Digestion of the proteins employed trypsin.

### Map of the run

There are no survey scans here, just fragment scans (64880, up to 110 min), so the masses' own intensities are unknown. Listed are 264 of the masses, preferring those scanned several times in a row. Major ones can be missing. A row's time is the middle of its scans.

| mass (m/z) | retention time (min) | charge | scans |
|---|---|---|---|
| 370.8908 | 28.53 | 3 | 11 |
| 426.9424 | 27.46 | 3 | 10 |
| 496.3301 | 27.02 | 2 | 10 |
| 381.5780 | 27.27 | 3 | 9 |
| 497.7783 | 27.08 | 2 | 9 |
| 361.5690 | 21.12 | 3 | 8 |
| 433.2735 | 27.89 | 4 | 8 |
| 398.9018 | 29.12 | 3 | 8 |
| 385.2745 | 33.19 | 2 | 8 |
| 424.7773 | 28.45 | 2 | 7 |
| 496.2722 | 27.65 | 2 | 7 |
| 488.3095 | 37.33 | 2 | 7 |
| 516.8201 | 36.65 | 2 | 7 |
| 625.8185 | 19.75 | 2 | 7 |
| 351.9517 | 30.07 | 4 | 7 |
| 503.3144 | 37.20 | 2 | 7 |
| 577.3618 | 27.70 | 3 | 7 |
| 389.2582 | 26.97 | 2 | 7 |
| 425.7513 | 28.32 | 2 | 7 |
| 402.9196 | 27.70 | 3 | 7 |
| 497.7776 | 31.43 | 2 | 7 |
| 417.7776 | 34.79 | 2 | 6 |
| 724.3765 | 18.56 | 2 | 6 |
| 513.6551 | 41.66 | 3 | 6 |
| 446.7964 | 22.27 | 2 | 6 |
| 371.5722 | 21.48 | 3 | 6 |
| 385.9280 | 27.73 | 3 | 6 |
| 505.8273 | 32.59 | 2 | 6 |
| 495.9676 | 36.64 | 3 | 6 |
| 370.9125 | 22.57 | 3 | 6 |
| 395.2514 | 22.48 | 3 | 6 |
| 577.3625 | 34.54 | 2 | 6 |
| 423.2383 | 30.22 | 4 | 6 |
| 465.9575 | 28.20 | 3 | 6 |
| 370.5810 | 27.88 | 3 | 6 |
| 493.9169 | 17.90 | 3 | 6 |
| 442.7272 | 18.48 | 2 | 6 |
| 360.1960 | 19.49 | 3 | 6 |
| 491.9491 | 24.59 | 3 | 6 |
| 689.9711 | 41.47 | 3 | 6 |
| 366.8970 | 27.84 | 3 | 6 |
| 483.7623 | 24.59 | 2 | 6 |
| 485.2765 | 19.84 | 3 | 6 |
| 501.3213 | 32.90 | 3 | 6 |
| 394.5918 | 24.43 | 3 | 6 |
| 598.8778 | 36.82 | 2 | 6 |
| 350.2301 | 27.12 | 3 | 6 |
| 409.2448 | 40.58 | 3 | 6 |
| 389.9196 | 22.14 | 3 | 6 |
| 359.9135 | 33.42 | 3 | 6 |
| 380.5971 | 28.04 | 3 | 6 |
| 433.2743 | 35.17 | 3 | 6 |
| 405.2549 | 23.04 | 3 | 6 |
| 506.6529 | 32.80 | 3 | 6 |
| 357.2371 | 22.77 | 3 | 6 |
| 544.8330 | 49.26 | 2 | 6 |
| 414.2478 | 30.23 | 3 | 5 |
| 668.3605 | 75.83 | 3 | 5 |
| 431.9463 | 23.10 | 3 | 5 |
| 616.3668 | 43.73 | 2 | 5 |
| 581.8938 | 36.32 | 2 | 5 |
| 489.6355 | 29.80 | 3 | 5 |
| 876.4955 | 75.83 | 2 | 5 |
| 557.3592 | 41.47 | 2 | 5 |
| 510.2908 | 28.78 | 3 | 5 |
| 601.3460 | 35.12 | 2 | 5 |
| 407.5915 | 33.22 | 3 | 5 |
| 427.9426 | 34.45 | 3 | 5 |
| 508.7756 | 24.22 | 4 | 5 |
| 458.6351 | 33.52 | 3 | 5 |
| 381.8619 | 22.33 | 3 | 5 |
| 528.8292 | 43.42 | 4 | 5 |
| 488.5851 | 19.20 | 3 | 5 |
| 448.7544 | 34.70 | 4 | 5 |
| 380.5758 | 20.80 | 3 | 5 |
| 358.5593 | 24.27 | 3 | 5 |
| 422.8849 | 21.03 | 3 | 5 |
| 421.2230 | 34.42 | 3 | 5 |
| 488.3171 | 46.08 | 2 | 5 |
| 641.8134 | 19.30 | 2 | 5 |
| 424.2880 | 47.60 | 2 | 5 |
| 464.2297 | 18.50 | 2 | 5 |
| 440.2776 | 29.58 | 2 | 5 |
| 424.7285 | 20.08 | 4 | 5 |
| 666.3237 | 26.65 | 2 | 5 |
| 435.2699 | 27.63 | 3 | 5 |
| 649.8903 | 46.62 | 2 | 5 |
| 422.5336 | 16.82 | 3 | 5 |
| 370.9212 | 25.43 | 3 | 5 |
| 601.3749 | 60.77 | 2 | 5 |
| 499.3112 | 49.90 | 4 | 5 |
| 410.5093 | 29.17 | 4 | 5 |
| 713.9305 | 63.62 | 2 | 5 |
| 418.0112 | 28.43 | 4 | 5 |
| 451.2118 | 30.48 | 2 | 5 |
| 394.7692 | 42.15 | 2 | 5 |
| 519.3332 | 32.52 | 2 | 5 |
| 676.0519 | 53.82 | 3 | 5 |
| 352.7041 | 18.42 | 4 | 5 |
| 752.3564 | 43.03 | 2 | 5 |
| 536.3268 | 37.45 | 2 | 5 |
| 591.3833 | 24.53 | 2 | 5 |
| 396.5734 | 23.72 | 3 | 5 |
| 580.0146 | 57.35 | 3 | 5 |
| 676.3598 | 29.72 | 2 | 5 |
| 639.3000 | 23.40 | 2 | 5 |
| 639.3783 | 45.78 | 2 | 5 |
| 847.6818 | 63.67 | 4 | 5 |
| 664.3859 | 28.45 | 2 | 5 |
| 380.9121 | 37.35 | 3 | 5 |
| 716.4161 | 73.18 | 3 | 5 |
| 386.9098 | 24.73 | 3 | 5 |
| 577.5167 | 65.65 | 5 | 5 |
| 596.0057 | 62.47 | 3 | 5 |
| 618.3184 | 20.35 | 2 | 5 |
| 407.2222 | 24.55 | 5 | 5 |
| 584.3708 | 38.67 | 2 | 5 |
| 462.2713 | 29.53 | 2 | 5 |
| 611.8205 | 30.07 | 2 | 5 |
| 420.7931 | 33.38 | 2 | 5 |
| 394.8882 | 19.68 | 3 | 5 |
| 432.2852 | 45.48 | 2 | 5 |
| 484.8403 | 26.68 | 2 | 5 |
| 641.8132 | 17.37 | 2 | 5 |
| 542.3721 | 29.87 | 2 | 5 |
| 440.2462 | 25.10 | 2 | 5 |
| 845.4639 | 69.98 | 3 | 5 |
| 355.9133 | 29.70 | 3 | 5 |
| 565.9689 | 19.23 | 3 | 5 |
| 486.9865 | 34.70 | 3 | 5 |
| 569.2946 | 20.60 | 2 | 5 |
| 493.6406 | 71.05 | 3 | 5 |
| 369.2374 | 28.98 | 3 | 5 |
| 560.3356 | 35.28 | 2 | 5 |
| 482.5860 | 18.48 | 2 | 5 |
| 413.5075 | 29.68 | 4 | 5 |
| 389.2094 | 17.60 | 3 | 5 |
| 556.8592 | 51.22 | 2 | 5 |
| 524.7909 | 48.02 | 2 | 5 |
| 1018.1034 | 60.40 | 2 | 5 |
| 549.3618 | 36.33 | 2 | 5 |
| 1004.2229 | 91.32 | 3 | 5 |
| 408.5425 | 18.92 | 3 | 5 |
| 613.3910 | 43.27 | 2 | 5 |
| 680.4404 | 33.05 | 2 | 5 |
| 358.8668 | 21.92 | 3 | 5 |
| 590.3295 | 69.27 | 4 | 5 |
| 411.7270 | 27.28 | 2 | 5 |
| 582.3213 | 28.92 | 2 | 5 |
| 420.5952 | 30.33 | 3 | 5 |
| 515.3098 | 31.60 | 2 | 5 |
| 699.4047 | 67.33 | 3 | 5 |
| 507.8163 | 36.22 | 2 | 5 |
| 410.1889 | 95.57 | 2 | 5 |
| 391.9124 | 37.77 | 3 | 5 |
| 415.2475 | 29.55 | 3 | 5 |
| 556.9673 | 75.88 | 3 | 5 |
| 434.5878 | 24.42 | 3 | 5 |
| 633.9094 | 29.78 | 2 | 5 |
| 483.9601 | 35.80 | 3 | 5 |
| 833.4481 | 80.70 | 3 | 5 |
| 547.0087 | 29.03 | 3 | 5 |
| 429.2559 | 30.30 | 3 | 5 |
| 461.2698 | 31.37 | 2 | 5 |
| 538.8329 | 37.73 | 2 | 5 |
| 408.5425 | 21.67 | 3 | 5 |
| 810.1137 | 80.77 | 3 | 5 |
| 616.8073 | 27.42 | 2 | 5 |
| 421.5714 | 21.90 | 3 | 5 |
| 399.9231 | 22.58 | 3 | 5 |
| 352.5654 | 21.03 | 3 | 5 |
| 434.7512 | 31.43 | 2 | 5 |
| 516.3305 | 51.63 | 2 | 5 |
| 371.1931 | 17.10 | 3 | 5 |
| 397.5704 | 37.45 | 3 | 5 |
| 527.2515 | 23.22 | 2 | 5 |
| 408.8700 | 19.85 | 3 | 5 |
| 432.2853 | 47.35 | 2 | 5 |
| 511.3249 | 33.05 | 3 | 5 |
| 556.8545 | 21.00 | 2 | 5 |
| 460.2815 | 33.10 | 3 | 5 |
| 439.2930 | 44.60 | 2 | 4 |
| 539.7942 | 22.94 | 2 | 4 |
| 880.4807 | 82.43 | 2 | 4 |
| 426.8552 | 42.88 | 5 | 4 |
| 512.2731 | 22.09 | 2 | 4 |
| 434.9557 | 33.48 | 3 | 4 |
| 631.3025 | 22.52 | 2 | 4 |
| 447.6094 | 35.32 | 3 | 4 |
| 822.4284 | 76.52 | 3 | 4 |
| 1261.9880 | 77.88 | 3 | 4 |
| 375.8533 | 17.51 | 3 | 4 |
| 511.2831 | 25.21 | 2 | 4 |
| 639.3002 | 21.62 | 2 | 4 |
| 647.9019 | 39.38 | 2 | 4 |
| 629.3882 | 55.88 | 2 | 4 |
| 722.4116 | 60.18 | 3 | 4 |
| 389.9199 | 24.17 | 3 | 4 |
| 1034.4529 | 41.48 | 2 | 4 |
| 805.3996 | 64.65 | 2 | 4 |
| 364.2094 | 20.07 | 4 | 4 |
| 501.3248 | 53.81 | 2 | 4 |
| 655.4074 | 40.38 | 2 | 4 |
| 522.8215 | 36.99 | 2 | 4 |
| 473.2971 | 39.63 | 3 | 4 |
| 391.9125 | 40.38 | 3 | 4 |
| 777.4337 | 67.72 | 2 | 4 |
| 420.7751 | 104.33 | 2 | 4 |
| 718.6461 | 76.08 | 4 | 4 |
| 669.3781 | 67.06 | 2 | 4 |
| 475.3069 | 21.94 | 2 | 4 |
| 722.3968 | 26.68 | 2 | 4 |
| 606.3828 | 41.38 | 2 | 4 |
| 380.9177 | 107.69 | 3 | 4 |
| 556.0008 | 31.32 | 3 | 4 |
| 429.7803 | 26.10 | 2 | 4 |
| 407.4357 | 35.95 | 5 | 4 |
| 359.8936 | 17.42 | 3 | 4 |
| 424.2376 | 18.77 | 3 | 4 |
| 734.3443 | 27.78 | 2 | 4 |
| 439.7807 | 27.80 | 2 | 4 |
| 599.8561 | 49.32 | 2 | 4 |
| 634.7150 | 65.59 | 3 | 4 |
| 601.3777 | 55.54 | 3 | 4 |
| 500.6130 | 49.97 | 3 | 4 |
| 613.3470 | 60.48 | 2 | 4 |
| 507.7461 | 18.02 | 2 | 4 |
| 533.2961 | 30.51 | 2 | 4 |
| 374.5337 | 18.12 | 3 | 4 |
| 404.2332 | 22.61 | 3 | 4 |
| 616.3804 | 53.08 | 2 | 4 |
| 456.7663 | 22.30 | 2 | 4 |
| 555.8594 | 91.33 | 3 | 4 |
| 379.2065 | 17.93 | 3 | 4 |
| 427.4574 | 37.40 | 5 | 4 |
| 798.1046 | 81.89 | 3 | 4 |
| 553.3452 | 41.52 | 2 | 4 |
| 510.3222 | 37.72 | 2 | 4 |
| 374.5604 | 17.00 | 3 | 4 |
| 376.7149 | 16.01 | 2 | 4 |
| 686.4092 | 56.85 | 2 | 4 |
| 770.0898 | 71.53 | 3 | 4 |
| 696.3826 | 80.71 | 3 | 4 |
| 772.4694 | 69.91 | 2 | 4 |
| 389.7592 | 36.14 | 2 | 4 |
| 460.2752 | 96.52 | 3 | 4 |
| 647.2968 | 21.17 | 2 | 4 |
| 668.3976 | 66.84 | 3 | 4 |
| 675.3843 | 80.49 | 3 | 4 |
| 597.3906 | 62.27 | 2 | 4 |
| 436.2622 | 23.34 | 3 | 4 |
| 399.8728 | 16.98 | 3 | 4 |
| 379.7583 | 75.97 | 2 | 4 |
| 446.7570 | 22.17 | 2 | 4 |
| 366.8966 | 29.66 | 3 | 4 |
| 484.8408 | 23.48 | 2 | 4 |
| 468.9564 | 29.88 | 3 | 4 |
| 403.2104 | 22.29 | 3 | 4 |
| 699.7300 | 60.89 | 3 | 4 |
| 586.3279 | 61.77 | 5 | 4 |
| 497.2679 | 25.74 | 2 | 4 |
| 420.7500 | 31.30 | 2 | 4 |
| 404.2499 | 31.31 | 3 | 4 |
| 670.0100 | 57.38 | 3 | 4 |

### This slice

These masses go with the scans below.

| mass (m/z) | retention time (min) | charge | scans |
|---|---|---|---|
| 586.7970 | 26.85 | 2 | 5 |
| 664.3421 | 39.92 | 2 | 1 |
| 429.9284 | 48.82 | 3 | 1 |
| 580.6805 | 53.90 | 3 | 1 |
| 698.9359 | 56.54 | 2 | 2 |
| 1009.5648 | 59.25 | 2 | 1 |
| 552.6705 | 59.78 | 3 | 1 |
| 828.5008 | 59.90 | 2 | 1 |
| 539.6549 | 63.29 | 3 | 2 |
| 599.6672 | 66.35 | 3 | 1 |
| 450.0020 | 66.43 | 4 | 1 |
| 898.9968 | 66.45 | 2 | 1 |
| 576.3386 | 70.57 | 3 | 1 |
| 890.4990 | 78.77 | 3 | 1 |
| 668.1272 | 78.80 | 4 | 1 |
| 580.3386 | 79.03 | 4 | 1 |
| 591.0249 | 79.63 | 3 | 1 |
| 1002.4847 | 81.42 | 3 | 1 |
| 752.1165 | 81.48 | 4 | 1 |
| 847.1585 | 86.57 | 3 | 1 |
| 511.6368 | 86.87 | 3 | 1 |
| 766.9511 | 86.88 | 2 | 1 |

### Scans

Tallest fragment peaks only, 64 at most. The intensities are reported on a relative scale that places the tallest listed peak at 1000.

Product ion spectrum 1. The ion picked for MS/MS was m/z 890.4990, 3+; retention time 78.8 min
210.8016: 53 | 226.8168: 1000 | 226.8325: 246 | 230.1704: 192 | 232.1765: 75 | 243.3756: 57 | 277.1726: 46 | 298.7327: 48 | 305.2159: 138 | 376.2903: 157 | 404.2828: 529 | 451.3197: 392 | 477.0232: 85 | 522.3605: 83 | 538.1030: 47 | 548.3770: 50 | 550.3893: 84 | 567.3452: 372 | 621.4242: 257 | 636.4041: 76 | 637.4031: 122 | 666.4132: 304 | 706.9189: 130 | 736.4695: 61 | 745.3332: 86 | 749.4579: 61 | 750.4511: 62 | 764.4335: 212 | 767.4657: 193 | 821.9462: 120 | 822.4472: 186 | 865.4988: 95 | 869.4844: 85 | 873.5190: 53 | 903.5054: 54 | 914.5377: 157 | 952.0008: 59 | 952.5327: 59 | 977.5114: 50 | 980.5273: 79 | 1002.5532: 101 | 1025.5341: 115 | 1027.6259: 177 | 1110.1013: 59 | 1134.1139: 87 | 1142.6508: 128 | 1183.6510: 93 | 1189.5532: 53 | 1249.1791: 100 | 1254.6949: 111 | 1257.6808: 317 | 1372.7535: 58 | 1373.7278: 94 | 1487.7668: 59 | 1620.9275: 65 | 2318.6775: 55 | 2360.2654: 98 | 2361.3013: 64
Labelled peaks: 404.2828 -> b1 | 451.3197 -> y1 | 567.3452 -> b2 | 1257.6808 -> b8 | 666.4132 -> b3 | 621.4242 -> y3 | 764.4335 -> y8(2+) | 767.4657 -> b4 | 822.4472 -> y9(2+)+i | 1027.6259 -> b6 | 376.2903 -> a1 | 914.5377 -> b5 | 305.2159 -> tag ion | 706.9189 -> y7(2+) | 1142.6508 -> b7 | 821.9462 -> y9(2+) | 1002.5532 -> y12(2+) | 865.4988 -> y5 | 869.4844 -> y10-H2O(2+) | 550.3893 -> y2 | 980.5273 -> y6 | 749.4579 -> b4-H2O | 1110.1013 -> b14(2+) | 952.0008 -> y11(2+)
Assignment: [+304.2071]-VYVTFLN[+0.9840]DK[+304.2071]DEDAVK[+304.2071], 99%

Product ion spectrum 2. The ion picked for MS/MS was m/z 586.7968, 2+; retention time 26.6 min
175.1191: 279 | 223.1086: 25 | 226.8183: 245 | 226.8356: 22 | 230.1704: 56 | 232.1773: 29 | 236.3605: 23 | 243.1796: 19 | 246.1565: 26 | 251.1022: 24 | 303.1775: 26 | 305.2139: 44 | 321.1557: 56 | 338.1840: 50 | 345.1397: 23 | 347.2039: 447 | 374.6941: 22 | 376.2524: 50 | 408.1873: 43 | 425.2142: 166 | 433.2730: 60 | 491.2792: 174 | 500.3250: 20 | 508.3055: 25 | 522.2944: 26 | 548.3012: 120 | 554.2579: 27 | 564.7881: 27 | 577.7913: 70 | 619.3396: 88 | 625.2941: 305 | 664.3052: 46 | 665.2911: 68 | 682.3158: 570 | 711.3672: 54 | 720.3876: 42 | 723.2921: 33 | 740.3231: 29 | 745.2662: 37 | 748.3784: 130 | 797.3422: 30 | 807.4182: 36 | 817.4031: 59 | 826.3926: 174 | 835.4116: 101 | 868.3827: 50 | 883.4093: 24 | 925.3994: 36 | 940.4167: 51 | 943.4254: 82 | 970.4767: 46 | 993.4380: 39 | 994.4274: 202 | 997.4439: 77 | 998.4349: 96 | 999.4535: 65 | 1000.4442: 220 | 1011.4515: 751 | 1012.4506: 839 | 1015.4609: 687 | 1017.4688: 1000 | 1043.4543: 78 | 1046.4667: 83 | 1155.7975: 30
Labelled peaks: 682.3158 -> y5 | 175.1191 -> y1 | 491.2792 -> b2 | 425.2142 -> y3 | 748.3784 -> b4 | 835.4116 -> b5 | 619.3396 -> b3 | 577.7913 -> prec-H2O(2+) | 665.2911 -> y5-NH3 | 817.4031 -> b5-H2O | 321.1557 -> y2-NH3 | 338.1840 -> y2 | 376.2524 -> b1 | 664.3052 -> y5-H2O | 305.2139 -> tag ion | 408.1873 -> y3-NH3 | 720.3876 -> a4 | 807.4182 -> a5 | 797.3422 -> y6 | 554.2579 -> y4 | 345.1397 -> int. QES
Assignment: [+304.2071]-ADQESYR, 99%
Further peaks fit a co-eluting peptide: [+304.2071]-QDYDTAR/2 at m/z 586.80, with 246.1565 -> y2 | 347.2039 -> y3 | 548.3012 -> b2 | 625.2941 -> y5 | 711.3672 -> b3 | 740.3231 -> y6 | 826.3926 -> b4

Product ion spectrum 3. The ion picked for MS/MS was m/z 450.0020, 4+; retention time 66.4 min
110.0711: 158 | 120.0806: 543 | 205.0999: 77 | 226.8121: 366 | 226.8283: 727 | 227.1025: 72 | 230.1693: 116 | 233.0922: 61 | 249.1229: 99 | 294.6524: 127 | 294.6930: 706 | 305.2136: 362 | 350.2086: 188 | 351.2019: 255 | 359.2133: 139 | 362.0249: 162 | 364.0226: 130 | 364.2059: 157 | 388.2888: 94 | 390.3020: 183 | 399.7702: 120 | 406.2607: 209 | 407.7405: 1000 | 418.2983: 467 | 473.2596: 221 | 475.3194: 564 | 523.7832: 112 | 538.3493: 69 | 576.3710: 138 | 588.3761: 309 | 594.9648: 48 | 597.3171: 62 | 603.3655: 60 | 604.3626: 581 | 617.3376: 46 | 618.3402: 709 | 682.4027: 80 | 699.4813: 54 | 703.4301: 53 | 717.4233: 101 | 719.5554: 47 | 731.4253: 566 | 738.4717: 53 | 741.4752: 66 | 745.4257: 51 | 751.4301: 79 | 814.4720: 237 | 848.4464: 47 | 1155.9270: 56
Labelled peaks: 407.7405 -> y4(2+) | 294.6930 -> y2(2+) | 604.3626 -> b3 | 475.3194 -> b2 | 120.0806 -> F immonium | 418.2983 -> b1 | 305.2136 -> tag ion | 588.3761 -> y2 | 814.4720 -> y4 | 473.2596 -> y5(2+) | 350.2086 -> y3-H2O(2+) | 390.3020 -> a1 | 110.0711 -> H immonium | 359.2133 -> y3(2+) | 576.3710 -> a3 | 523.7832 -> y6(2+) | 717.4233 -> y3 | 249.1229 -> int. FT | 751.4301 -> b4 | 227.1025 -> int. PE | 597.3171 -> y7(2+)
Assignment: [+304.2071]-LGEFTMPEHK[+304.2071], 99%

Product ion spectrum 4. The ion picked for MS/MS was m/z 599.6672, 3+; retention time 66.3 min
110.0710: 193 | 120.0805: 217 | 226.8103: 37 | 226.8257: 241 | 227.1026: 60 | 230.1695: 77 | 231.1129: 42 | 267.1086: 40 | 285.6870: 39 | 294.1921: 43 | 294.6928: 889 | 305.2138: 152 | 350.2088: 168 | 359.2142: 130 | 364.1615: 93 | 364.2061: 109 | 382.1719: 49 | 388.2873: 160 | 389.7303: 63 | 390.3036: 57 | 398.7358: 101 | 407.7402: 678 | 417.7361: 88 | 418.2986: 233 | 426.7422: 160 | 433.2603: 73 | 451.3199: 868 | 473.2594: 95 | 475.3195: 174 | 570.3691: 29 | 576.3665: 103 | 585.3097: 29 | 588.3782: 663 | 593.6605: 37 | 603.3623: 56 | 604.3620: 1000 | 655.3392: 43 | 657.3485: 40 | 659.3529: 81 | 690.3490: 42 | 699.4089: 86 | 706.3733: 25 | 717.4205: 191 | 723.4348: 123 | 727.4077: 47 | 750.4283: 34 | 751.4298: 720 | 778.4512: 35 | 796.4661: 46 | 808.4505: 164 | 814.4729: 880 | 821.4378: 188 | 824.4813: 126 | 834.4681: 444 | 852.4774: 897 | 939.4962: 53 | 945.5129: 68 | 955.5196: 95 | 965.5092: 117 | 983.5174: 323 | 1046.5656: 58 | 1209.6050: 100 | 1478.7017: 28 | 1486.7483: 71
The same neutral mass as scan 3, in a different charge state and at about the same time. Shared peaks include that scan's b4, y2, y2(2+), y3, y3(2+), y4, y4(2+) and y5(2+).
Labelled peaks: 604.3620 -> b3 | 852.4774 -> b5 | 294.6928 -> y2(2+) | 814.4729 -> y4 | 451.3199 -> y1 | 751.4298 -> b4 | 407.7402 -> y4(2+) | 588.3782 -> y2 | 834.4681 -> b5-H2O | 983.5174 -> b6 | 418.2986 -> b1 | 120.0805 -> F immonium | 110.0710 -> H immonium | 717.4205 -> y3 | 475.3195 -> b2 | 350.2088 -> y3-H2O(2+) | 305.2138 -> tag ion | 359.2142 -> y3(2+) | 824.4813 -> a5 | 723.4348 -> a4 | 965.5092 -> b6-H2O | 576.3665 -> a3 | 398.7358 -> y4-H2O(2+) | 1209.6050 -> b8 | 473.2594 -> y5(2+) | 955.5196 -> a6 | 364.1615 -> int. PEH | 699.4089 -> y3-H2O | 945.5129 -> y5 | 227.1026 -> int. PE | 1046.5656 -> y6 | 390.3036 -> a1 | 796.4661 -> y4-H2O | 690.3490 -> y9(2+) | 267.1086 -> int. EH | 593.6605 -> prec-H2O(3+) | 570.3691 -> y2-H2O
Assignment: [+304.2071]-LGEFTMPEHK[+304.2071], 99%

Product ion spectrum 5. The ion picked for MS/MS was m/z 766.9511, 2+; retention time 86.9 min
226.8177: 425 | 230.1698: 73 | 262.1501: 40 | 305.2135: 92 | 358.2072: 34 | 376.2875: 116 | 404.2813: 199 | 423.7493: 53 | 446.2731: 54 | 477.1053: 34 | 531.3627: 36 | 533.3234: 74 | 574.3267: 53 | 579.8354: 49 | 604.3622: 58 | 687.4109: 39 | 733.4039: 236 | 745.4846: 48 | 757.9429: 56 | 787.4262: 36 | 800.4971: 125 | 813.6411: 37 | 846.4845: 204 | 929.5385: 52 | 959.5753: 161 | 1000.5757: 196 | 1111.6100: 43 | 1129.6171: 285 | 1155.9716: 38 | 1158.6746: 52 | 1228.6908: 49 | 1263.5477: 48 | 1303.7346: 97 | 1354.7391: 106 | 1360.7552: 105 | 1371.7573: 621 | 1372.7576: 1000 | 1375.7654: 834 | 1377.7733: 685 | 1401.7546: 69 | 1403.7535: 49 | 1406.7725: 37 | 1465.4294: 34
Labelled peaks: 1129.6171 -> y10 | 733.4039 -> b4 | 846.4845 -> b5 | 404.2813 -> b1 | 1000.5757 -> y9 | 959.5753 -> b6 | 800.4971 -> y7 | 376.2875 -> a1 | 305.2135 -> tag ion | 533.3234 -> b2 | 604.3622 -> b3 | 757.9429 -> prec-H2O(2+) | 446.2731 -> y4 | 574.3267 -> y5 | 929.5385 -> y8 | 1158.6746 -> b8 | 1111.6100 -> y10-H2O | 262.1501 -> y2 | 687.4109 -> y6 | 358.2072 -> y3-NH3
Assignment: [+304.2071]-VEAELLQALSR, 99%

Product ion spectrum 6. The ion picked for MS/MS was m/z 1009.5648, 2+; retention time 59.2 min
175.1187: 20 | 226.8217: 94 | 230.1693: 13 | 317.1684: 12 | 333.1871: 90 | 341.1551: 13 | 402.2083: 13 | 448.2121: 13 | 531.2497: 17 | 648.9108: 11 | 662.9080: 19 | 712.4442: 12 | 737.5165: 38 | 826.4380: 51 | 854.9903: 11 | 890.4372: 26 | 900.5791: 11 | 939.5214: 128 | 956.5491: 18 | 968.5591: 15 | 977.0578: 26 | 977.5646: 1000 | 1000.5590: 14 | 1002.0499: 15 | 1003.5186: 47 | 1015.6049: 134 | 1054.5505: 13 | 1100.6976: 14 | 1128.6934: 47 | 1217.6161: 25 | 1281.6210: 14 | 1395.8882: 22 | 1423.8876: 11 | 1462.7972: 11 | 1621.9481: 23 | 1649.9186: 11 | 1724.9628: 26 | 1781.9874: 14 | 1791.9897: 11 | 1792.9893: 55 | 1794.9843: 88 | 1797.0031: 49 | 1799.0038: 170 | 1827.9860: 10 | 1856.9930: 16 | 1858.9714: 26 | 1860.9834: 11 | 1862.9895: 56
Labelled peaks: 977.5646 -> prec-CH4SO(2+) | 1015.6049 -> b3 | 939.5214 -> y9-CH4SO | 333.1871 -> y3 | 826.4380 -> y8-CH4SO | 1128.6934 -> b4 | 1003.5186 -> y9 | 737.5165 -> b1 | 890.4372 -> y8 | 1217.6161 -> y11-CH4SO | 1621.9481 -> b9-CH4SO | 1395.8882 -> a7 | 175.1187 -> y1 | 662.9080 -> b6(2+) | 531.2497 -> y5-CH4SO | 1281.6210 -> y11 | 1100.6976 -> a4 | 1000.5590 -> prec-H2O(2+) | 1054.5505 -> y10-CH4SO | 448.2121 -> y4 | 712.4442 -> b7(2+) | 900.5791 -> b2 | 1423.8876 -> b7
Assignment: [+304.2071]-K[+304.2071]YDIPVVM[+15.9949]DSAR, 99%

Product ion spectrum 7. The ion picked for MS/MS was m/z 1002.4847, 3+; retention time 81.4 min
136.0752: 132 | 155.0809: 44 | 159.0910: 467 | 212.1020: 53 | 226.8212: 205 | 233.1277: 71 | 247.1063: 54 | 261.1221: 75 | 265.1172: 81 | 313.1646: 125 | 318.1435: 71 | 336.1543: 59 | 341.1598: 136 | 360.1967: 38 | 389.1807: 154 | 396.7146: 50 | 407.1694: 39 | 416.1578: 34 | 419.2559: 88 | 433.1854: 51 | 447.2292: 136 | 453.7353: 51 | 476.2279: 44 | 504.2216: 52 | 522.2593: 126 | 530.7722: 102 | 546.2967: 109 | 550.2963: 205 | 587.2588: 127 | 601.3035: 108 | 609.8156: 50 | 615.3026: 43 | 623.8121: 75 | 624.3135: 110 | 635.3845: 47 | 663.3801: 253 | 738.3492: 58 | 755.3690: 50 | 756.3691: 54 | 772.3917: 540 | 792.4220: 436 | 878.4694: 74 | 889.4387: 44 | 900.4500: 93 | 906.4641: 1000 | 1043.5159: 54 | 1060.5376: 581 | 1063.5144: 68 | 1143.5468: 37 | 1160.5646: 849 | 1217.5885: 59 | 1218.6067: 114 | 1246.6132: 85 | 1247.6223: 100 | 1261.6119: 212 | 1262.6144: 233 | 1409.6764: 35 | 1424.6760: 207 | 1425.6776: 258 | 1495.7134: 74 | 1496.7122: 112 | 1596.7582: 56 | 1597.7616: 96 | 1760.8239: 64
Labelled peaks: 906.4641 -> b5 | 1160.5646 -> y10 | 1060.5376 -> b7 | 772.3917 -> y7 | 159.0910 -> W immonium | 792.4220 -> b4 | 1425.6776 -> y12+i | 663.3801 -> b3 | 1262.6144 -> y11+i | 1261.6119 -> y11 | 1424.6760 -> y12 | 550.2963 -> b2 | 389.1807 -> int. PYQ | 341.1598 -> int. PGW | 447.2292 -> y4 | 136.0752 -> Y immonium | 1496.7122 -> y13+i | 546.2967 -> y5 | 1247.6223 -> b8+i | 1597.7616 -> y14+i | 900.4500 -> y8 | 419.2559 -> b1 | 1246.6132 -> b8 | 265.1172 -> int. YT | 261.1221 -> int. PY | 878.4694 -> a5 | 1495.7134 -> y13 | 233.1277 -> int. PY-CO | 318.1435 -> int. YTA-H2O | 1063.5144 -> y9 | 336.1543 -> int. YTA | 1596.7582 -> y14 | 247.1063 -> int. YT-H2O | 1043.5159 -> b7-NH3 | 212.1020 -> int. NP | 504.2216 -> int. PGWY | 755.3690 -> y7-NH3 | 635.3845 -> a3 | 155.0809 -> int. PG | 889.4387 -> b5-NH3 | 407.1694 -> int. GWY | 360.1967 -> y3 | 1143.5468 -> y10-NH3 | 1409.6764 -> b9
Assignment: [+304.2071]-NMLENPGWYTAYTPYQPEVSQGR, 99%

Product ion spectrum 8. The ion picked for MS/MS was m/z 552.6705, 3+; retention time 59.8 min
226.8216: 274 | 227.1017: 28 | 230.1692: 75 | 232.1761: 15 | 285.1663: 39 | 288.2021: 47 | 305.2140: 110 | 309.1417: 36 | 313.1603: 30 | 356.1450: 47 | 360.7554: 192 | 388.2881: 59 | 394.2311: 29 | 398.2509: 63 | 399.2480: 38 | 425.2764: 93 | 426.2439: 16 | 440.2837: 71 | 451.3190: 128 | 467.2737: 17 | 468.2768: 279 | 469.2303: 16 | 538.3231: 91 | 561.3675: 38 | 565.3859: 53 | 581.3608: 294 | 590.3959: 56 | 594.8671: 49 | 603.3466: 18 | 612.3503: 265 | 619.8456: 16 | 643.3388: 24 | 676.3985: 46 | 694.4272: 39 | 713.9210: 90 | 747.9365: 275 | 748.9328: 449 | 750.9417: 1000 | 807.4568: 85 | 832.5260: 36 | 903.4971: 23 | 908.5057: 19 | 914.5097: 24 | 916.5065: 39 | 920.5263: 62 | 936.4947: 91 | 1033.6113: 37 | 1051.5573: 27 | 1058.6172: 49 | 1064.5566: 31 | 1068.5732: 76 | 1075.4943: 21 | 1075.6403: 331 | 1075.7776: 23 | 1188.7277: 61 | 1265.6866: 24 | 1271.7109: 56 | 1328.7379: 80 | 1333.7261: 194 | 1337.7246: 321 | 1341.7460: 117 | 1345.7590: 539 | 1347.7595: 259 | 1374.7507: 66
Labelled peaks: 1075.6403 -> y6 | 581.3608 -> b2 | 468.2768 -> b1 | 360.7554 -> y3(2+) | 451.3190 -> y1 | 305.2140 -> tag ion | 425.2764 -> y4(2+) | 538.3231 -> y6(2+) | 936.4947 -> b5 | 807.4568 -> b4 | 440.2837 -> a1 | 1188.7277 -> y7 | 590.3959 -> y2-NH3 | 1058.6172 -> y6-NH3 | 594.8671 -> y7(2+) | 356.1450 -> int. PEE | 832.5260 -> y4-NH3 | 908.5057 -> a5 | 603.3466 -> b7(2+) | 469.2303 -> int. IPEE
Assignment: [+304.2071]-YIPEELRK[+304.2071], 99%

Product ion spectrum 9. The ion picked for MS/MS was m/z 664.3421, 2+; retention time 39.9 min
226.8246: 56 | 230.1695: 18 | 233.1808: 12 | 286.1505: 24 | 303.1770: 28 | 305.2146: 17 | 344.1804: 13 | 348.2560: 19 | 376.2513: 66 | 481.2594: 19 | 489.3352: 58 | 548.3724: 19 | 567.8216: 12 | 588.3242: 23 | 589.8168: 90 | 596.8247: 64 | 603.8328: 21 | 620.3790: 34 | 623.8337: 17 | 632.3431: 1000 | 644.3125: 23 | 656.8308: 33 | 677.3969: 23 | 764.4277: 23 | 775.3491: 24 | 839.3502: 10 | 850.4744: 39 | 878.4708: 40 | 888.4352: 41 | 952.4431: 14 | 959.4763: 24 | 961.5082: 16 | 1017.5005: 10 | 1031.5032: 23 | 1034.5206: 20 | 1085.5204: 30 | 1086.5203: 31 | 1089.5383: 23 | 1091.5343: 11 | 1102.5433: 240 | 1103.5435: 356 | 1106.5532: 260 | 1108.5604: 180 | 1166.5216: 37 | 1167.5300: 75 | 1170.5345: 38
Labelled peaks: 632.3431 -> prec-CH4SO(2+) | 376.2513 -> b1 | 489.3352 -> b2 | 888.4352 -> y8-CH4SO | 878.4708 -> b6 | 850.4744 -> a6 | 620.3790 -> b3 | 303.1770 -> y2 | 286.1505 -> y2-NH3 | 775.3491 -> y7-CH4SO | 764.4277 -> b5 | 677.3969 -> b4 | 644.3125 -> y6-CH4SO | 348.2560 -> a1 | 305.2146 -> tag ion | 961.5082 -> b7-CH4SO | 839.3502 -> y7
Assignment: [+304.2071]-ALMGSNM[+15.9949]QR, 90%

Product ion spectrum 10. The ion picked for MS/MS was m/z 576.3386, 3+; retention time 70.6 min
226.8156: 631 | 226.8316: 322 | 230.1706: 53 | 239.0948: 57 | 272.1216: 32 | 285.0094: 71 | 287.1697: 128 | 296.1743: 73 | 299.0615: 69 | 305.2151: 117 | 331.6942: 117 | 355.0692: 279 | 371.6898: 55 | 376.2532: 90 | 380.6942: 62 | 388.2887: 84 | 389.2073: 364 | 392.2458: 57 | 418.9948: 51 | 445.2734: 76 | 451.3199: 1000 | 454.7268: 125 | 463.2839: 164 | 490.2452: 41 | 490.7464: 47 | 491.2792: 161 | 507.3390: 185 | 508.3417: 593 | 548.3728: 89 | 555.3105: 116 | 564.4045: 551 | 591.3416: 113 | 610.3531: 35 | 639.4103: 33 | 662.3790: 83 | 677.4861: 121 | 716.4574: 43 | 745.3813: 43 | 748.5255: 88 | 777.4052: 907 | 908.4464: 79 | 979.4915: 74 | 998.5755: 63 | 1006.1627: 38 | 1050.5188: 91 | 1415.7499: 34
Labelled peaks: 451.3199 -> y1 | 777.4052 -> b5 | 564.4045 -> y2 | 463.2839 -> b2 | 677.4861 -> y3 | 305.2151 -> tag ion | 591.3416 -> b3 | 1050.5188 -> b8 | 376.2532 -> b1 | 748.5255 -> y4 | 662.3790 -> b4 | 908.4464 -> b6 | 445.2734 -> b2-H2O | 979.4915 -> b7
Assignment: [+304.2071]-ASQADMAALIK[+304.2071], 99%

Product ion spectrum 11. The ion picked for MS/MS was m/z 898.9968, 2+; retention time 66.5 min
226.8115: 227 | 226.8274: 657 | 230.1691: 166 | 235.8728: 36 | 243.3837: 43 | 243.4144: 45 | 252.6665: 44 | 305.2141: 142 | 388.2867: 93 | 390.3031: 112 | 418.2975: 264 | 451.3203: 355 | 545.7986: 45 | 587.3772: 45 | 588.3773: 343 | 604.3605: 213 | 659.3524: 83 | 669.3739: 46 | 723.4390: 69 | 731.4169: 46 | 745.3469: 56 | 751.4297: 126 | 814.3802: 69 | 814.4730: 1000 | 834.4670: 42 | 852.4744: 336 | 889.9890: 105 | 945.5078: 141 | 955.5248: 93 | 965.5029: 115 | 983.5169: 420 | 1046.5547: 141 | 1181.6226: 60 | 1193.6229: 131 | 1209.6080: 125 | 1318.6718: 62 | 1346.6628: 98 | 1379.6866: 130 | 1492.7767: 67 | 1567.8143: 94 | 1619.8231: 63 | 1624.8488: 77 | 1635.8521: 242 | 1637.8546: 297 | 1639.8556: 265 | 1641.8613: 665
Same neutral mass as scan 3, in a different charge state and at about the same time. Shared peaks include scan 3's b1, b3, b4, y2 and y4.
Labelled peaks: 814.4730 -> y4 | 983.5169 -> b6 | 451.3203 -> y1 | 588.3773 -> y2 | 852.4744 -> b5 | 418.2975 -> b1 | 604.3605 -> b3 | 305.2141 -> tag ion | 945.5078 -> y5 | 1046.5547 -> y6 | 1193.6229 -> y7 | 1379.6866 -> y9 | 751.4297 -> b4 | 1209.6080 -> b8 | 965.5029 -> b6-H2O | 390.3031 -> a1 | 889.9890 -> prec-H2O(2+) | 1346.6628 -> b9 | 955.5248 -> a6 | 1318.6718 -> a9 | 1181.6226 -> a8 | 834.4670 -> b5-H2O
Assignment: [+304.2071]-LGEFTMPEHK[+304.2071], 99%

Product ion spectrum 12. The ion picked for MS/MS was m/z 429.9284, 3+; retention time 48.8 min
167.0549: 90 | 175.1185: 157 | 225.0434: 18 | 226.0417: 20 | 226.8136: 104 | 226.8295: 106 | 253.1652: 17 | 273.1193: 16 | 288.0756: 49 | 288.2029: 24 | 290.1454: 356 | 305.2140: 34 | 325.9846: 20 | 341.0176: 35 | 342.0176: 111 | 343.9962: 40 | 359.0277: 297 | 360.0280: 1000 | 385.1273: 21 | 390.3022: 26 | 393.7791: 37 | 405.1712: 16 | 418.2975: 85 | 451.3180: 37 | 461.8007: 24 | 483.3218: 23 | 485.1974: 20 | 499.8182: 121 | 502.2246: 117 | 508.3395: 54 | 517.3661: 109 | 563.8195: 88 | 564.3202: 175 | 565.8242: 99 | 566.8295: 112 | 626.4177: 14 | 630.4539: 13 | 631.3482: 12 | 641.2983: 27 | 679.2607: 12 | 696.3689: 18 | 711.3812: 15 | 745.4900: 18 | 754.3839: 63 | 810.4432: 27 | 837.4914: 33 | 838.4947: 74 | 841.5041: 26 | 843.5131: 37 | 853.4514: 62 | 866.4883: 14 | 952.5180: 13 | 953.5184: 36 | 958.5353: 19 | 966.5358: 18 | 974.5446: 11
Labelled peaks: 290.1454 -> y2 | 175.1185 -> y1 | 499.8182 -> b6(2+) | 502.2246 -> y4 | 517.3661 -> b2 | 418.2975 -> b1 | 754.3839 -> y6-NH3 | 853.4514 -> y7-NH3 | 393.7791 -> b4(2+) | 305.2140 -> tag ion | 641.2983 -> y5-NH3 | 390.3022 -> a1 | 485.1974 -> y4-NH3 | 273.1193 -> y2-NH3 | 405.1712 -> y3 | 630.4539 -> b3
Assignment: [+304.2071]-LVIRPDDR, 99%

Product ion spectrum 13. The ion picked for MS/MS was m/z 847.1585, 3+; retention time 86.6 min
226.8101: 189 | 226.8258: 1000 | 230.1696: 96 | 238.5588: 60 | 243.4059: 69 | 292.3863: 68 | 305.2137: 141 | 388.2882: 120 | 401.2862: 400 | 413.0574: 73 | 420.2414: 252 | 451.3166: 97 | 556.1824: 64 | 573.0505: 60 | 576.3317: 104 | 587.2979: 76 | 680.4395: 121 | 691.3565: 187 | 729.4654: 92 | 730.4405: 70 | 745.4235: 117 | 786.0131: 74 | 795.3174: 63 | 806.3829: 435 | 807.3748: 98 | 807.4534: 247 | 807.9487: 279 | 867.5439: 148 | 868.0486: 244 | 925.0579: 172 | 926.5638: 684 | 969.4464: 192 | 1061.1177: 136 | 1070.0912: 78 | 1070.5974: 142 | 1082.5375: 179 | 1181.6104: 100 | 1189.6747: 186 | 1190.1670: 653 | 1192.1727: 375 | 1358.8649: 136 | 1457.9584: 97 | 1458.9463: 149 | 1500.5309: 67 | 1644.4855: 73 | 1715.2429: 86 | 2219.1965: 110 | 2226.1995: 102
Labelled peaks: 926.5638 -> y8 | 806.3829 -> b5 | 401.2862 -> y3 | 807.9487 -> b9(2+)+i | 420.2414 -> b1 | 807.4534 -> b9(2+) | 868.0486 -> y12(2+)+i | 969.4464 -> b6 | 691.3565 -> b4 | 1082.5375 -> b7 | 925.0579 -> y13(2+) | 867.5439 -> y12(2+) | 1070.5974 -> b14(2+)+i | 305.2137 -> tag ion | 1358.8649 -> y9 | 576.3317 -> b3 | 729.4654 -> y10(2+) | 1070.0912 -> b14(2+) | 786.0131 -> y11(2+) | 730.4405 -> y6
Assignment: [+304.2071]-DGVDDYIVK[+304.2071]PVTLDLLR, 99%

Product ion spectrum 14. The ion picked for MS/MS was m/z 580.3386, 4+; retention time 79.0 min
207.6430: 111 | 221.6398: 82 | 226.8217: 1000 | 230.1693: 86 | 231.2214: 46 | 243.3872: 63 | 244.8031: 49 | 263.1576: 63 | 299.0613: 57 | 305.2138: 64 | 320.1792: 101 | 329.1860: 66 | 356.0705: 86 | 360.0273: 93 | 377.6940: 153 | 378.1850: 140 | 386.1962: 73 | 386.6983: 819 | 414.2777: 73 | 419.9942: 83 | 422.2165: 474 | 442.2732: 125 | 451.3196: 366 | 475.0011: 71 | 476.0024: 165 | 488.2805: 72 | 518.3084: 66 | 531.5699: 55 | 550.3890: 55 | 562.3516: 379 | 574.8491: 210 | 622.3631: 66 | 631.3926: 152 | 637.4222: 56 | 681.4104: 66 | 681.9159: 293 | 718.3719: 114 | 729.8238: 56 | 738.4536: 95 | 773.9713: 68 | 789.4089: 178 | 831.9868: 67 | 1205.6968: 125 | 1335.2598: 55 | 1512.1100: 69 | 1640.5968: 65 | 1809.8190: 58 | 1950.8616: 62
Labelled peaks: 386.6983 -> b4(2+) | 422.2165 -> b5(2+) | 681.9159 -> y9(2+) | 574.8491 -> y7(2+) | 377.6940 -> b4-H2O(2+) | 631.3926 -> y8(2+) | 378.1850 -> b4-NH3(2+) | 442.2732 -> b1 | 320.1792 -> b3-H2O(2+) | 738.4536 -> y10(2+) | 221.6398 -> b1(2+) | 414.2777 -> a1 | 488.2805 -> y4 | 773.9713 -> y11(2+) | 518.3084 -> y6(2+) | 329.1860 -> b3(2+) | 305.2138 -> tag ion | 263.1576 -> b2-H2O(2+)
Assignment: [+304.2071]-HTNDAITLLK[+304.2071]DELAR, 99%

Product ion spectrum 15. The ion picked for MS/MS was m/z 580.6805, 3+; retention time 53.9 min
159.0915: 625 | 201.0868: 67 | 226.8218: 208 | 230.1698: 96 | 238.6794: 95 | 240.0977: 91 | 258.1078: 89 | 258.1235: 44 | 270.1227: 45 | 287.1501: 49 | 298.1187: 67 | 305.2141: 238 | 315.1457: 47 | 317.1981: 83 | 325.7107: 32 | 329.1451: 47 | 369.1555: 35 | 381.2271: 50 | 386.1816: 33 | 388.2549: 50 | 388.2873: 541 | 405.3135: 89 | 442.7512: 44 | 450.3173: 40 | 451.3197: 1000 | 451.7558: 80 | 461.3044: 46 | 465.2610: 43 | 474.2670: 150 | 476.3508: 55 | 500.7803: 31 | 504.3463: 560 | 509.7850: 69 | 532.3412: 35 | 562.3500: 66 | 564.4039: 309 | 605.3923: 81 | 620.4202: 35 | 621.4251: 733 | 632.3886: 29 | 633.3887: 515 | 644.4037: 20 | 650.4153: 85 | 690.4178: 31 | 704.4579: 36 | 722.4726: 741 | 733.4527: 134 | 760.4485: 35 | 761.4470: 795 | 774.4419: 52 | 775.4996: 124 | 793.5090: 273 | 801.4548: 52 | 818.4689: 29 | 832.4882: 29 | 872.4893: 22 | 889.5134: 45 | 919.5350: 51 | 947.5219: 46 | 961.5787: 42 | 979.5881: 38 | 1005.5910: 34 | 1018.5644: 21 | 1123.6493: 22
Labelled peaks: 451.3197 -> y1 | 761.4470 -> b4 | 722.4726 -> y4 | 621.4251 -> y3 | 159.0915 -> W immonium | 504.3463 -> b2 | 633.3887 -> b3 | 564.4039 -> y2 | 793.5090 -> y5 | 305.2141 -> tag ion | 474.2670 -> b5(2+) | 733.4527 -> a4 | 775.4996 -> y5-H2O | 240.0977 -> int. EQ-H2O | 258.1078 -> int. EQ | 405.3135 -> a1 | 317.1981 -> b3(2+) | 605.3923 -> a3 | 509.7850 -> b6(2+) | 201.0868 -> int. AE | 476.3508 -> a2 | 919.5350 -> a5 | 381.2271 -> b4(2+) | 388.2549 -> y5-H2O(2+) | 287.1501 -> int. QW-CO | 315.1457 -> int. QW | 329.1451 -> int. AEQ | 947.5219 -> b5 | 258.1235 -> int. WA | 465.2610 -> b5-H2O(2+) | 961.5787 -> y6-H2O | 979.5881 -> y6 | 704.4579 -> y4-H2O | 386.1816 -> int. QWA | 500.7803 -> b6-H2O(2+) | 1018.5644 -> b6
Assignment: K[+304.2071]AEQWATGLK[+304.2071], 95%

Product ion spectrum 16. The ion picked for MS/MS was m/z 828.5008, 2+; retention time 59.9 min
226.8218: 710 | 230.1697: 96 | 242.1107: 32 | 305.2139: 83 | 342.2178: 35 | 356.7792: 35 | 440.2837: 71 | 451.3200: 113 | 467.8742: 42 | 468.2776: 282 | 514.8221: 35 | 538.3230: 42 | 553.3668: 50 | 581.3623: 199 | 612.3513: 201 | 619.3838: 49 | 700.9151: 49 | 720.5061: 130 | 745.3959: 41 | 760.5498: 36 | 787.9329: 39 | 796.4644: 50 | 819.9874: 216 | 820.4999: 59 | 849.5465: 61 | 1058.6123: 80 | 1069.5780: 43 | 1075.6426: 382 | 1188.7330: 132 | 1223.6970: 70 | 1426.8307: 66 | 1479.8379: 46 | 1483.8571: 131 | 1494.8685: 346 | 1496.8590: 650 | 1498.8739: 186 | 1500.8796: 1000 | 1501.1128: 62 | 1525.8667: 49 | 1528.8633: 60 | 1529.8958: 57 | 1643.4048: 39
The same neutral mass as scan 8, at another charge and at about the same time. Recurring here: scan 8's b1, b2, y1, y6, y6(2+) and y7.
Labelled peaks: 1075.6426 -> y6 | 468.2776 -> b1 | 819.9874 -> prec-NH3(2+) | 581.3623 -> b2 | 1188.7330 -> y7 | 720.5061 -> y3 | 451.3200 -> y1 | 305.2139 -> tag ion | 1058.6123 -> y6-NH3 | 440.2837 -> a1 | 849.5465 -> y4 | 553.3668 -> a2 | 538.3230 -> y6(2+)
Assignment: [+304.2071]-YIPEELRK[+304.2071], 98%

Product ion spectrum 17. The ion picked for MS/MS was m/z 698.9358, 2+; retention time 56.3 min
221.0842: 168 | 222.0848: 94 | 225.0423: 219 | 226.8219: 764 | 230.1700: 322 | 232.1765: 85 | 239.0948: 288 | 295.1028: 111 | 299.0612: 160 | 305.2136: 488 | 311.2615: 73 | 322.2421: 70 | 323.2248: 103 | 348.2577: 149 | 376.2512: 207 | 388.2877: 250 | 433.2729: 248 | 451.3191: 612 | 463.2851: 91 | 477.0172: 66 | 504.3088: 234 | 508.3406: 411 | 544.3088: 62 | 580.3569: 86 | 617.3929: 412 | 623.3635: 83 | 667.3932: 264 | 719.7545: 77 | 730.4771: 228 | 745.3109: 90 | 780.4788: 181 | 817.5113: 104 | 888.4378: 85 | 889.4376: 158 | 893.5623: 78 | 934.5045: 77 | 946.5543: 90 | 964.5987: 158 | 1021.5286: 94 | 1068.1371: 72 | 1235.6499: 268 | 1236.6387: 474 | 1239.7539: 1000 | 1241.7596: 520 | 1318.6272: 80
Labelled peaks: 451.3191 -> y1 | 305.2136 -> tag ion | 617.3929 -> b3 | 667.3932 -> y3 | 433.2729 -> b1 | 504.3088 -> b2 | 730.4771 -> b4 | 780.4788 -> y4 | 964.5987 -> y6 | 817.5113 -> b5 | 946.5543 -> b6 | 580.3569 -> y2 | 893.5623 -> y5
Assignment: [+304.2071]-QALLSEK[+304.2071], 99%

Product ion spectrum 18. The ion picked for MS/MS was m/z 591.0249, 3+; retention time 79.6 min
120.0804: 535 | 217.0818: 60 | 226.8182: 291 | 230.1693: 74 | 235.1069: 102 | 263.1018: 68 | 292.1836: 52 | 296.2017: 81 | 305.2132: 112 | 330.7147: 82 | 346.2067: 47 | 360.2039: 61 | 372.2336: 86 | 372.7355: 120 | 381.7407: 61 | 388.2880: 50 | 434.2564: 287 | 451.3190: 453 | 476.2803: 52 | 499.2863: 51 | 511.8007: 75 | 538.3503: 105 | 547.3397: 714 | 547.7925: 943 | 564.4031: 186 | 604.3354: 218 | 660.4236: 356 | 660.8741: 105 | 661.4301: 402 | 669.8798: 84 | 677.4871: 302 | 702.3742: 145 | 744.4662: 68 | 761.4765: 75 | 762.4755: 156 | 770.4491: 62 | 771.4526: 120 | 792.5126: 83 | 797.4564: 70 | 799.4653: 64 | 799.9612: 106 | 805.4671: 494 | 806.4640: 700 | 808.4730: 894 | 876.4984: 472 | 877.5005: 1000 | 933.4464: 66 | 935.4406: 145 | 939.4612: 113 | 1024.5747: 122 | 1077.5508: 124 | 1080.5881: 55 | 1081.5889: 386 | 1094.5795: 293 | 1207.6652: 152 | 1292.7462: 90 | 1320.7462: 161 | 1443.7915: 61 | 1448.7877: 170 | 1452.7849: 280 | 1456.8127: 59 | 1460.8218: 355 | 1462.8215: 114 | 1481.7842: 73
Labelled peaks: 547.7925 -> b6(2+) | 120.0804 -> F immonium | 451.3190 -> y1 | 677.4871 -> y3 | 1094.5795 -> b6 | 434.2564 -> b1 | 604.3354 -> b7(2+) | 564.4031 -> y2 | 1320.7462 -> b8 | 1207.6652 -> b7 | 702.3742 -> b3-NH3 | 1077.5508 -> b6-NH3 | 305.2132 -> tag ion | 660.8741 -> b8(2+) | 1292.7462 -> a8 | 792.5126 -> y4 | 360.2039 -> b3(2+)
Assignment: [+304.2071]-ERELFDLIK[+304.2071], 99%

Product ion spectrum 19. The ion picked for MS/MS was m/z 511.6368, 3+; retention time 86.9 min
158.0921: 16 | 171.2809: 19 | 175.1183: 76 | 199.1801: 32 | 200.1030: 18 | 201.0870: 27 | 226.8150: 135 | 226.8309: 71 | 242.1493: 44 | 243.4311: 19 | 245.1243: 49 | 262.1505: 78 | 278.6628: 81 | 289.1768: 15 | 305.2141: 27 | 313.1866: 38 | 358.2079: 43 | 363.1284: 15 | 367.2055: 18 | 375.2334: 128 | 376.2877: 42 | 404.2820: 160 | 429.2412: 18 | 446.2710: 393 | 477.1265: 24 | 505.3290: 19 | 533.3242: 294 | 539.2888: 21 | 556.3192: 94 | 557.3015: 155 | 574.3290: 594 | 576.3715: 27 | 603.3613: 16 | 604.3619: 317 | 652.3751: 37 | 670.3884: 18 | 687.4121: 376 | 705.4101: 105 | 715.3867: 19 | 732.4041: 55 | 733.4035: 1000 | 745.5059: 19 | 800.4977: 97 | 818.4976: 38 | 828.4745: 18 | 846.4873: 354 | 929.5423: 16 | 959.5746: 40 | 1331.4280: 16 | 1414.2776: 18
Same neutral mass as scan 5, at another charge and at about the same time. The peaks in common include that scan's b5, b6, y2, y4, y5, y6, y7 and y8.
Labelled peaks: 733.4035 -> b4 | 574.3290 -> y5 | 446.2710 -> y4 | 687.4121 -> y6 | 846.4873 -> b5 | 604.3619 -> b3 | 533.3242 -> b2 | 404.2820 -> b1 | 557.3015 -> y5-NH3 | 375.2334 -> y3 | 705.4101 -> a4 | 800.4977 -> y7 | 556.3192 -> y5-H2O | 278.6628 -> y5-H2O(2+) | 262.1505 -> y2 | 175.1183 -> y1 | 245.1243 -> y2-NH3 | 242.1493 -> int. LQ | 358.2079 -> y3-NH3 | 376.2877 -> a1 | 959.5746 -> b6 | 818.4976 -> a5 | 313.1866 -> int. LQA | 305.2141 -> tag ion | 201.0870 -> int. EA | 576.3715 -> a3 | 715.3867 -> b4-H2O | 505.3290 -> a2 | 670.3884 -> y6-NH3 | 828.4745 -> b5-H2O | 200.1030 -> int. QA | 429.2412 -> y4-NH3 | 929.5423 -> y8 | 158.0921 -> y1-NH3
Assignment: [+304.2071]-VEAELLQALSR, 99%

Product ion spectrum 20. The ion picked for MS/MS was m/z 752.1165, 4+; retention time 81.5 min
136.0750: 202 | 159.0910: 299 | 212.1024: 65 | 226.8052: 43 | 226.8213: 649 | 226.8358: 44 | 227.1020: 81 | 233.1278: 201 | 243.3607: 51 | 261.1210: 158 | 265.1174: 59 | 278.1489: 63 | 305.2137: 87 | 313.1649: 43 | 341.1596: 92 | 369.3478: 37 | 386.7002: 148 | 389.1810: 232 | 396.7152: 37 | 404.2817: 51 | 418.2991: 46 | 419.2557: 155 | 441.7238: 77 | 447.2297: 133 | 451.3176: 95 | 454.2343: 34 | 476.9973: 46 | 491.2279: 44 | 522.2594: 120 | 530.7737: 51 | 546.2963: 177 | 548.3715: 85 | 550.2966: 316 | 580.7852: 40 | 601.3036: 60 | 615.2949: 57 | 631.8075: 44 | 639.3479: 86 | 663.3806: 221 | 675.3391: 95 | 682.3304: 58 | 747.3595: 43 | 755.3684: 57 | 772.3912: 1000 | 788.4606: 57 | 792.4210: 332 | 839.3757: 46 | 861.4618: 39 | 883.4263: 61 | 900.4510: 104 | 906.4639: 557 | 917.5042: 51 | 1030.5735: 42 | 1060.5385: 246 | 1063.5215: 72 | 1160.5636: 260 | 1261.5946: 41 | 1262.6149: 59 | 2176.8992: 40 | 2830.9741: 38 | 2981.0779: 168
The same neutral mass as scan 7, at another charge and at about the same time. The peaks in common include that scan's b5, b7, y4, y5, y7, y8, y9 and y10.
Labelled peaks: 772.3912 -> y7 | 906.4639 -> b5 | 792.4210 -> b4 | 550.2966 -> b2 | 159.0910 -> W immonium | 1160.5636 -> y10 | 1060.5385 -> b7 | 389.1810 -> int. PYQ | 663.3806 -> b3 | 136.0750 -> Y immonium | 233.1278 -> int. PY-CO | 546.2963 -> y5 | 261.1210 -> int. PY | 419.2557 -> b1 | 386.7002 -> y7(2+) | 447.2297 -> y4 | 900.4510 -> y8 | 675.3391 -> y6 | 341.1596 -> int. PGW | 305.2137 -> tag ion | 227.1020 -> int. PE | 441.7238 -> y8-H2O(2+) | 1063.5215 -> y9 | 212.1024 -> int. NP | 883.4263 -> y8-NH3 | 265.1174 -> int. YT | 755.3684 -> y7-NH3 | 580.7852 -> y10(2+)
Assignment: [+304.2071]-NMLENPGWYTAYTPYQPEVSQGR, 99%

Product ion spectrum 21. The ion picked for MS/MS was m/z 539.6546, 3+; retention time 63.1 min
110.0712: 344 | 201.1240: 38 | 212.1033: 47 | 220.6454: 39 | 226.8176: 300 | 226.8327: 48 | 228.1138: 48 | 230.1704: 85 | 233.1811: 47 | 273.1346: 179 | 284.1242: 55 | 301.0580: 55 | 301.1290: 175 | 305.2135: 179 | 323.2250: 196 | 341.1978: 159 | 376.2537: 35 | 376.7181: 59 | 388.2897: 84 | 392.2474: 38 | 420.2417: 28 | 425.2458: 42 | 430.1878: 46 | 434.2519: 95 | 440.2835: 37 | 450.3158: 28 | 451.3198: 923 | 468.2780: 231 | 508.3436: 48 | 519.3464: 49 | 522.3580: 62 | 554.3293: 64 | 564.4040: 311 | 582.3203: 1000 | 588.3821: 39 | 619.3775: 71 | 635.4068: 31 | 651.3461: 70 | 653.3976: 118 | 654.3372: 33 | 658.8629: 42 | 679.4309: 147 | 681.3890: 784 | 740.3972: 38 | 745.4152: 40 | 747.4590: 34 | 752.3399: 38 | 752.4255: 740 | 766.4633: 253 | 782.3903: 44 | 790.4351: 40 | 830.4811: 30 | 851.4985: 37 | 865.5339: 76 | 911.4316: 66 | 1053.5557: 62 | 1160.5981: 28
Labelled peaks: 582.3203 -> b2 | 451.3198 -> y1 | 681.3890 -> b3 | 752.4255 -> b4 | 564.4040 -> y2 | 766.4633 -> y4 | 468.2780 -> b1 | 305.2135 -> tag ion | 679.4309 -> y3 | 653.3976 -> a3 | 865.5339 -> y5 | 554.3293 -> a2 | 1053.5557 -> b7 | 440.2835 -> a1 | 851.4985 -> b5
Assignment: [+304.2071]-YNVAVSDIK[+304.2071], 99%

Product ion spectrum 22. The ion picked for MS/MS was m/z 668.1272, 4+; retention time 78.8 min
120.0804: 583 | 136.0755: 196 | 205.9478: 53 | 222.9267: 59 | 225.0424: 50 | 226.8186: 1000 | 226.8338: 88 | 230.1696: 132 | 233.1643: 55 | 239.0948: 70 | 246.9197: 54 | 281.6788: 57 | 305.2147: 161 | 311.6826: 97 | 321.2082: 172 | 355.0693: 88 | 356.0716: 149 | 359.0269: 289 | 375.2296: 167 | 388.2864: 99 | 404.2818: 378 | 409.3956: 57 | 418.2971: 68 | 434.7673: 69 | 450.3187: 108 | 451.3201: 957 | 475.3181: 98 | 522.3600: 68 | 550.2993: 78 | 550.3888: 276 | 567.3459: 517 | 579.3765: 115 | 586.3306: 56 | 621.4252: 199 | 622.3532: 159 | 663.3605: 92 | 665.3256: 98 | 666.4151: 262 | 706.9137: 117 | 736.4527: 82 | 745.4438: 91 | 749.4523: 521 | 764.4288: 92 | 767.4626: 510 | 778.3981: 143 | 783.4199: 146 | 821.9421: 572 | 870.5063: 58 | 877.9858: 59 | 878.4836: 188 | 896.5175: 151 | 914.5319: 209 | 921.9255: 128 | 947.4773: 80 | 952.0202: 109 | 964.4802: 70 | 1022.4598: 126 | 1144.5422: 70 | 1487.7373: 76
Same neutral mass as scan 1, at another charge and at about the same time. Shared peaks include scan 1's b5, y1, y2, y3, y7(2+), y8(2+), y9(2+) and y11(2+).
Labelled peaks: 451.3201 -> y1 | 120.0804 -> F immonium | 821.9421 -> y9(2+) | 749.4523 -> b4-H2O | 567.3459 -> b2 | 767.4626 -> b4 | 404.2818 -> b1 | 550.3888 -> y2 | 666.4151 -> b3 | 914.5319 -> b5 | 621.4252 -> y3 | 136.0755 -> Y immonium | 878.4836 -> y10(2+) | 305.2147 -> tag ion | 896.5175 -> b5-H2O | 706.9137 -> y7(2+) | 952.0202 -> y11(2+) | 764.4288 -> y8(2+) | 663.3605 -> int. N[+0.9840]DK[+304.2071] | 736.4527 -> y4
Assignment: [+304.2071]-VYVTFLN[+0.9840]DK[+304.2071]DEDAVK[+304.2071], 99%

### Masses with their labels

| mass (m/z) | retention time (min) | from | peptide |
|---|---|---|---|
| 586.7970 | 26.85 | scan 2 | [+304.2071]-ADQESYR |
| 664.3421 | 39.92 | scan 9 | [+304.2071]-ALMGSNM[+15.9949]QR |
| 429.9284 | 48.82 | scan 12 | [+304.2071]-LVIRPDDR |
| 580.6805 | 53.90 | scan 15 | K[+304.2071]AEQWATGLK[+304.2071] |
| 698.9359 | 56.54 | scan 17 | [+304.2071]-QALLSEK[+304.2071] |
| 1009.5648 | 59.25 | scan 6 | [+304.2071]-K[+304.2071]YDIPVVM[+15.9949]DSAR |
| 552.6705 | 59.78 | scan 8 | [+304.2071]-YIPEELRK[+304.2071] |
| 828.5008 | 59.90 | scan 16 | [+304.2071]-YIPEELRK[+304.2071] |
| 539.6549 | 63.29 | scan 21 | [+304.2071]-YNVAVSDIK[+304.2071] |
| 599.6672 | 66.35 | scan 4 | [+304.2071]-LGEFTMPEHK[+304.2071] |
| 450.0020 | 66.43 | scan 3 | [+304.2071]-LGEFTMPEHK[+304.2071] |
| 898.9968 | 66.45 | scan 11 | [+304.2071]-LGEFTMPEHK[+304.2071] |
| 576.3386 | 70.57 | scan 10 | [+304.2071]-ASQADMAALIK[+304.2071] |
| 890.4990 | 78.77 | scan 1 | [+304.2071]-VYVTFLN[+0.9840]DK[+304.2071]DEDAVK[+304.2071] |
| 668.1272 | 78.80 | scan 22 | [+304.2071]-VYVTFLN[+0.9840]DK[+304.2071]DEDAVK[+304.2071] |
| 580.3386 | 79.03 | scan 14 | [+304.2071]-HTNDAITLLK[+304.2071]DELAR |
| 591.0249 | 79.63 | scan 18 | [+304.2071]-ERELFDLIK[+304.2071] |
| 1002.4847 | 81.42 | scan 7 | [+304.2071]-NMLENPGWYTAYTPYQPEVSQGR |
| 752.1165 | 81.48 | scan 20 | [+304.2071]-NMLENPGWYTAYTPYQPEVSQGR |
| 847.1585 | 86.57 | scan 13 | [+304.2071]-DGVDDYIVK[+304.2071]PVTLDLLR |
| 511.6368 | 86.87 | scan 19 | [+304.2071]-VEAELLQALSR |
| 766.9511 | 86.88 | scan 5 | [+304.2071]-VEAELLQALSR |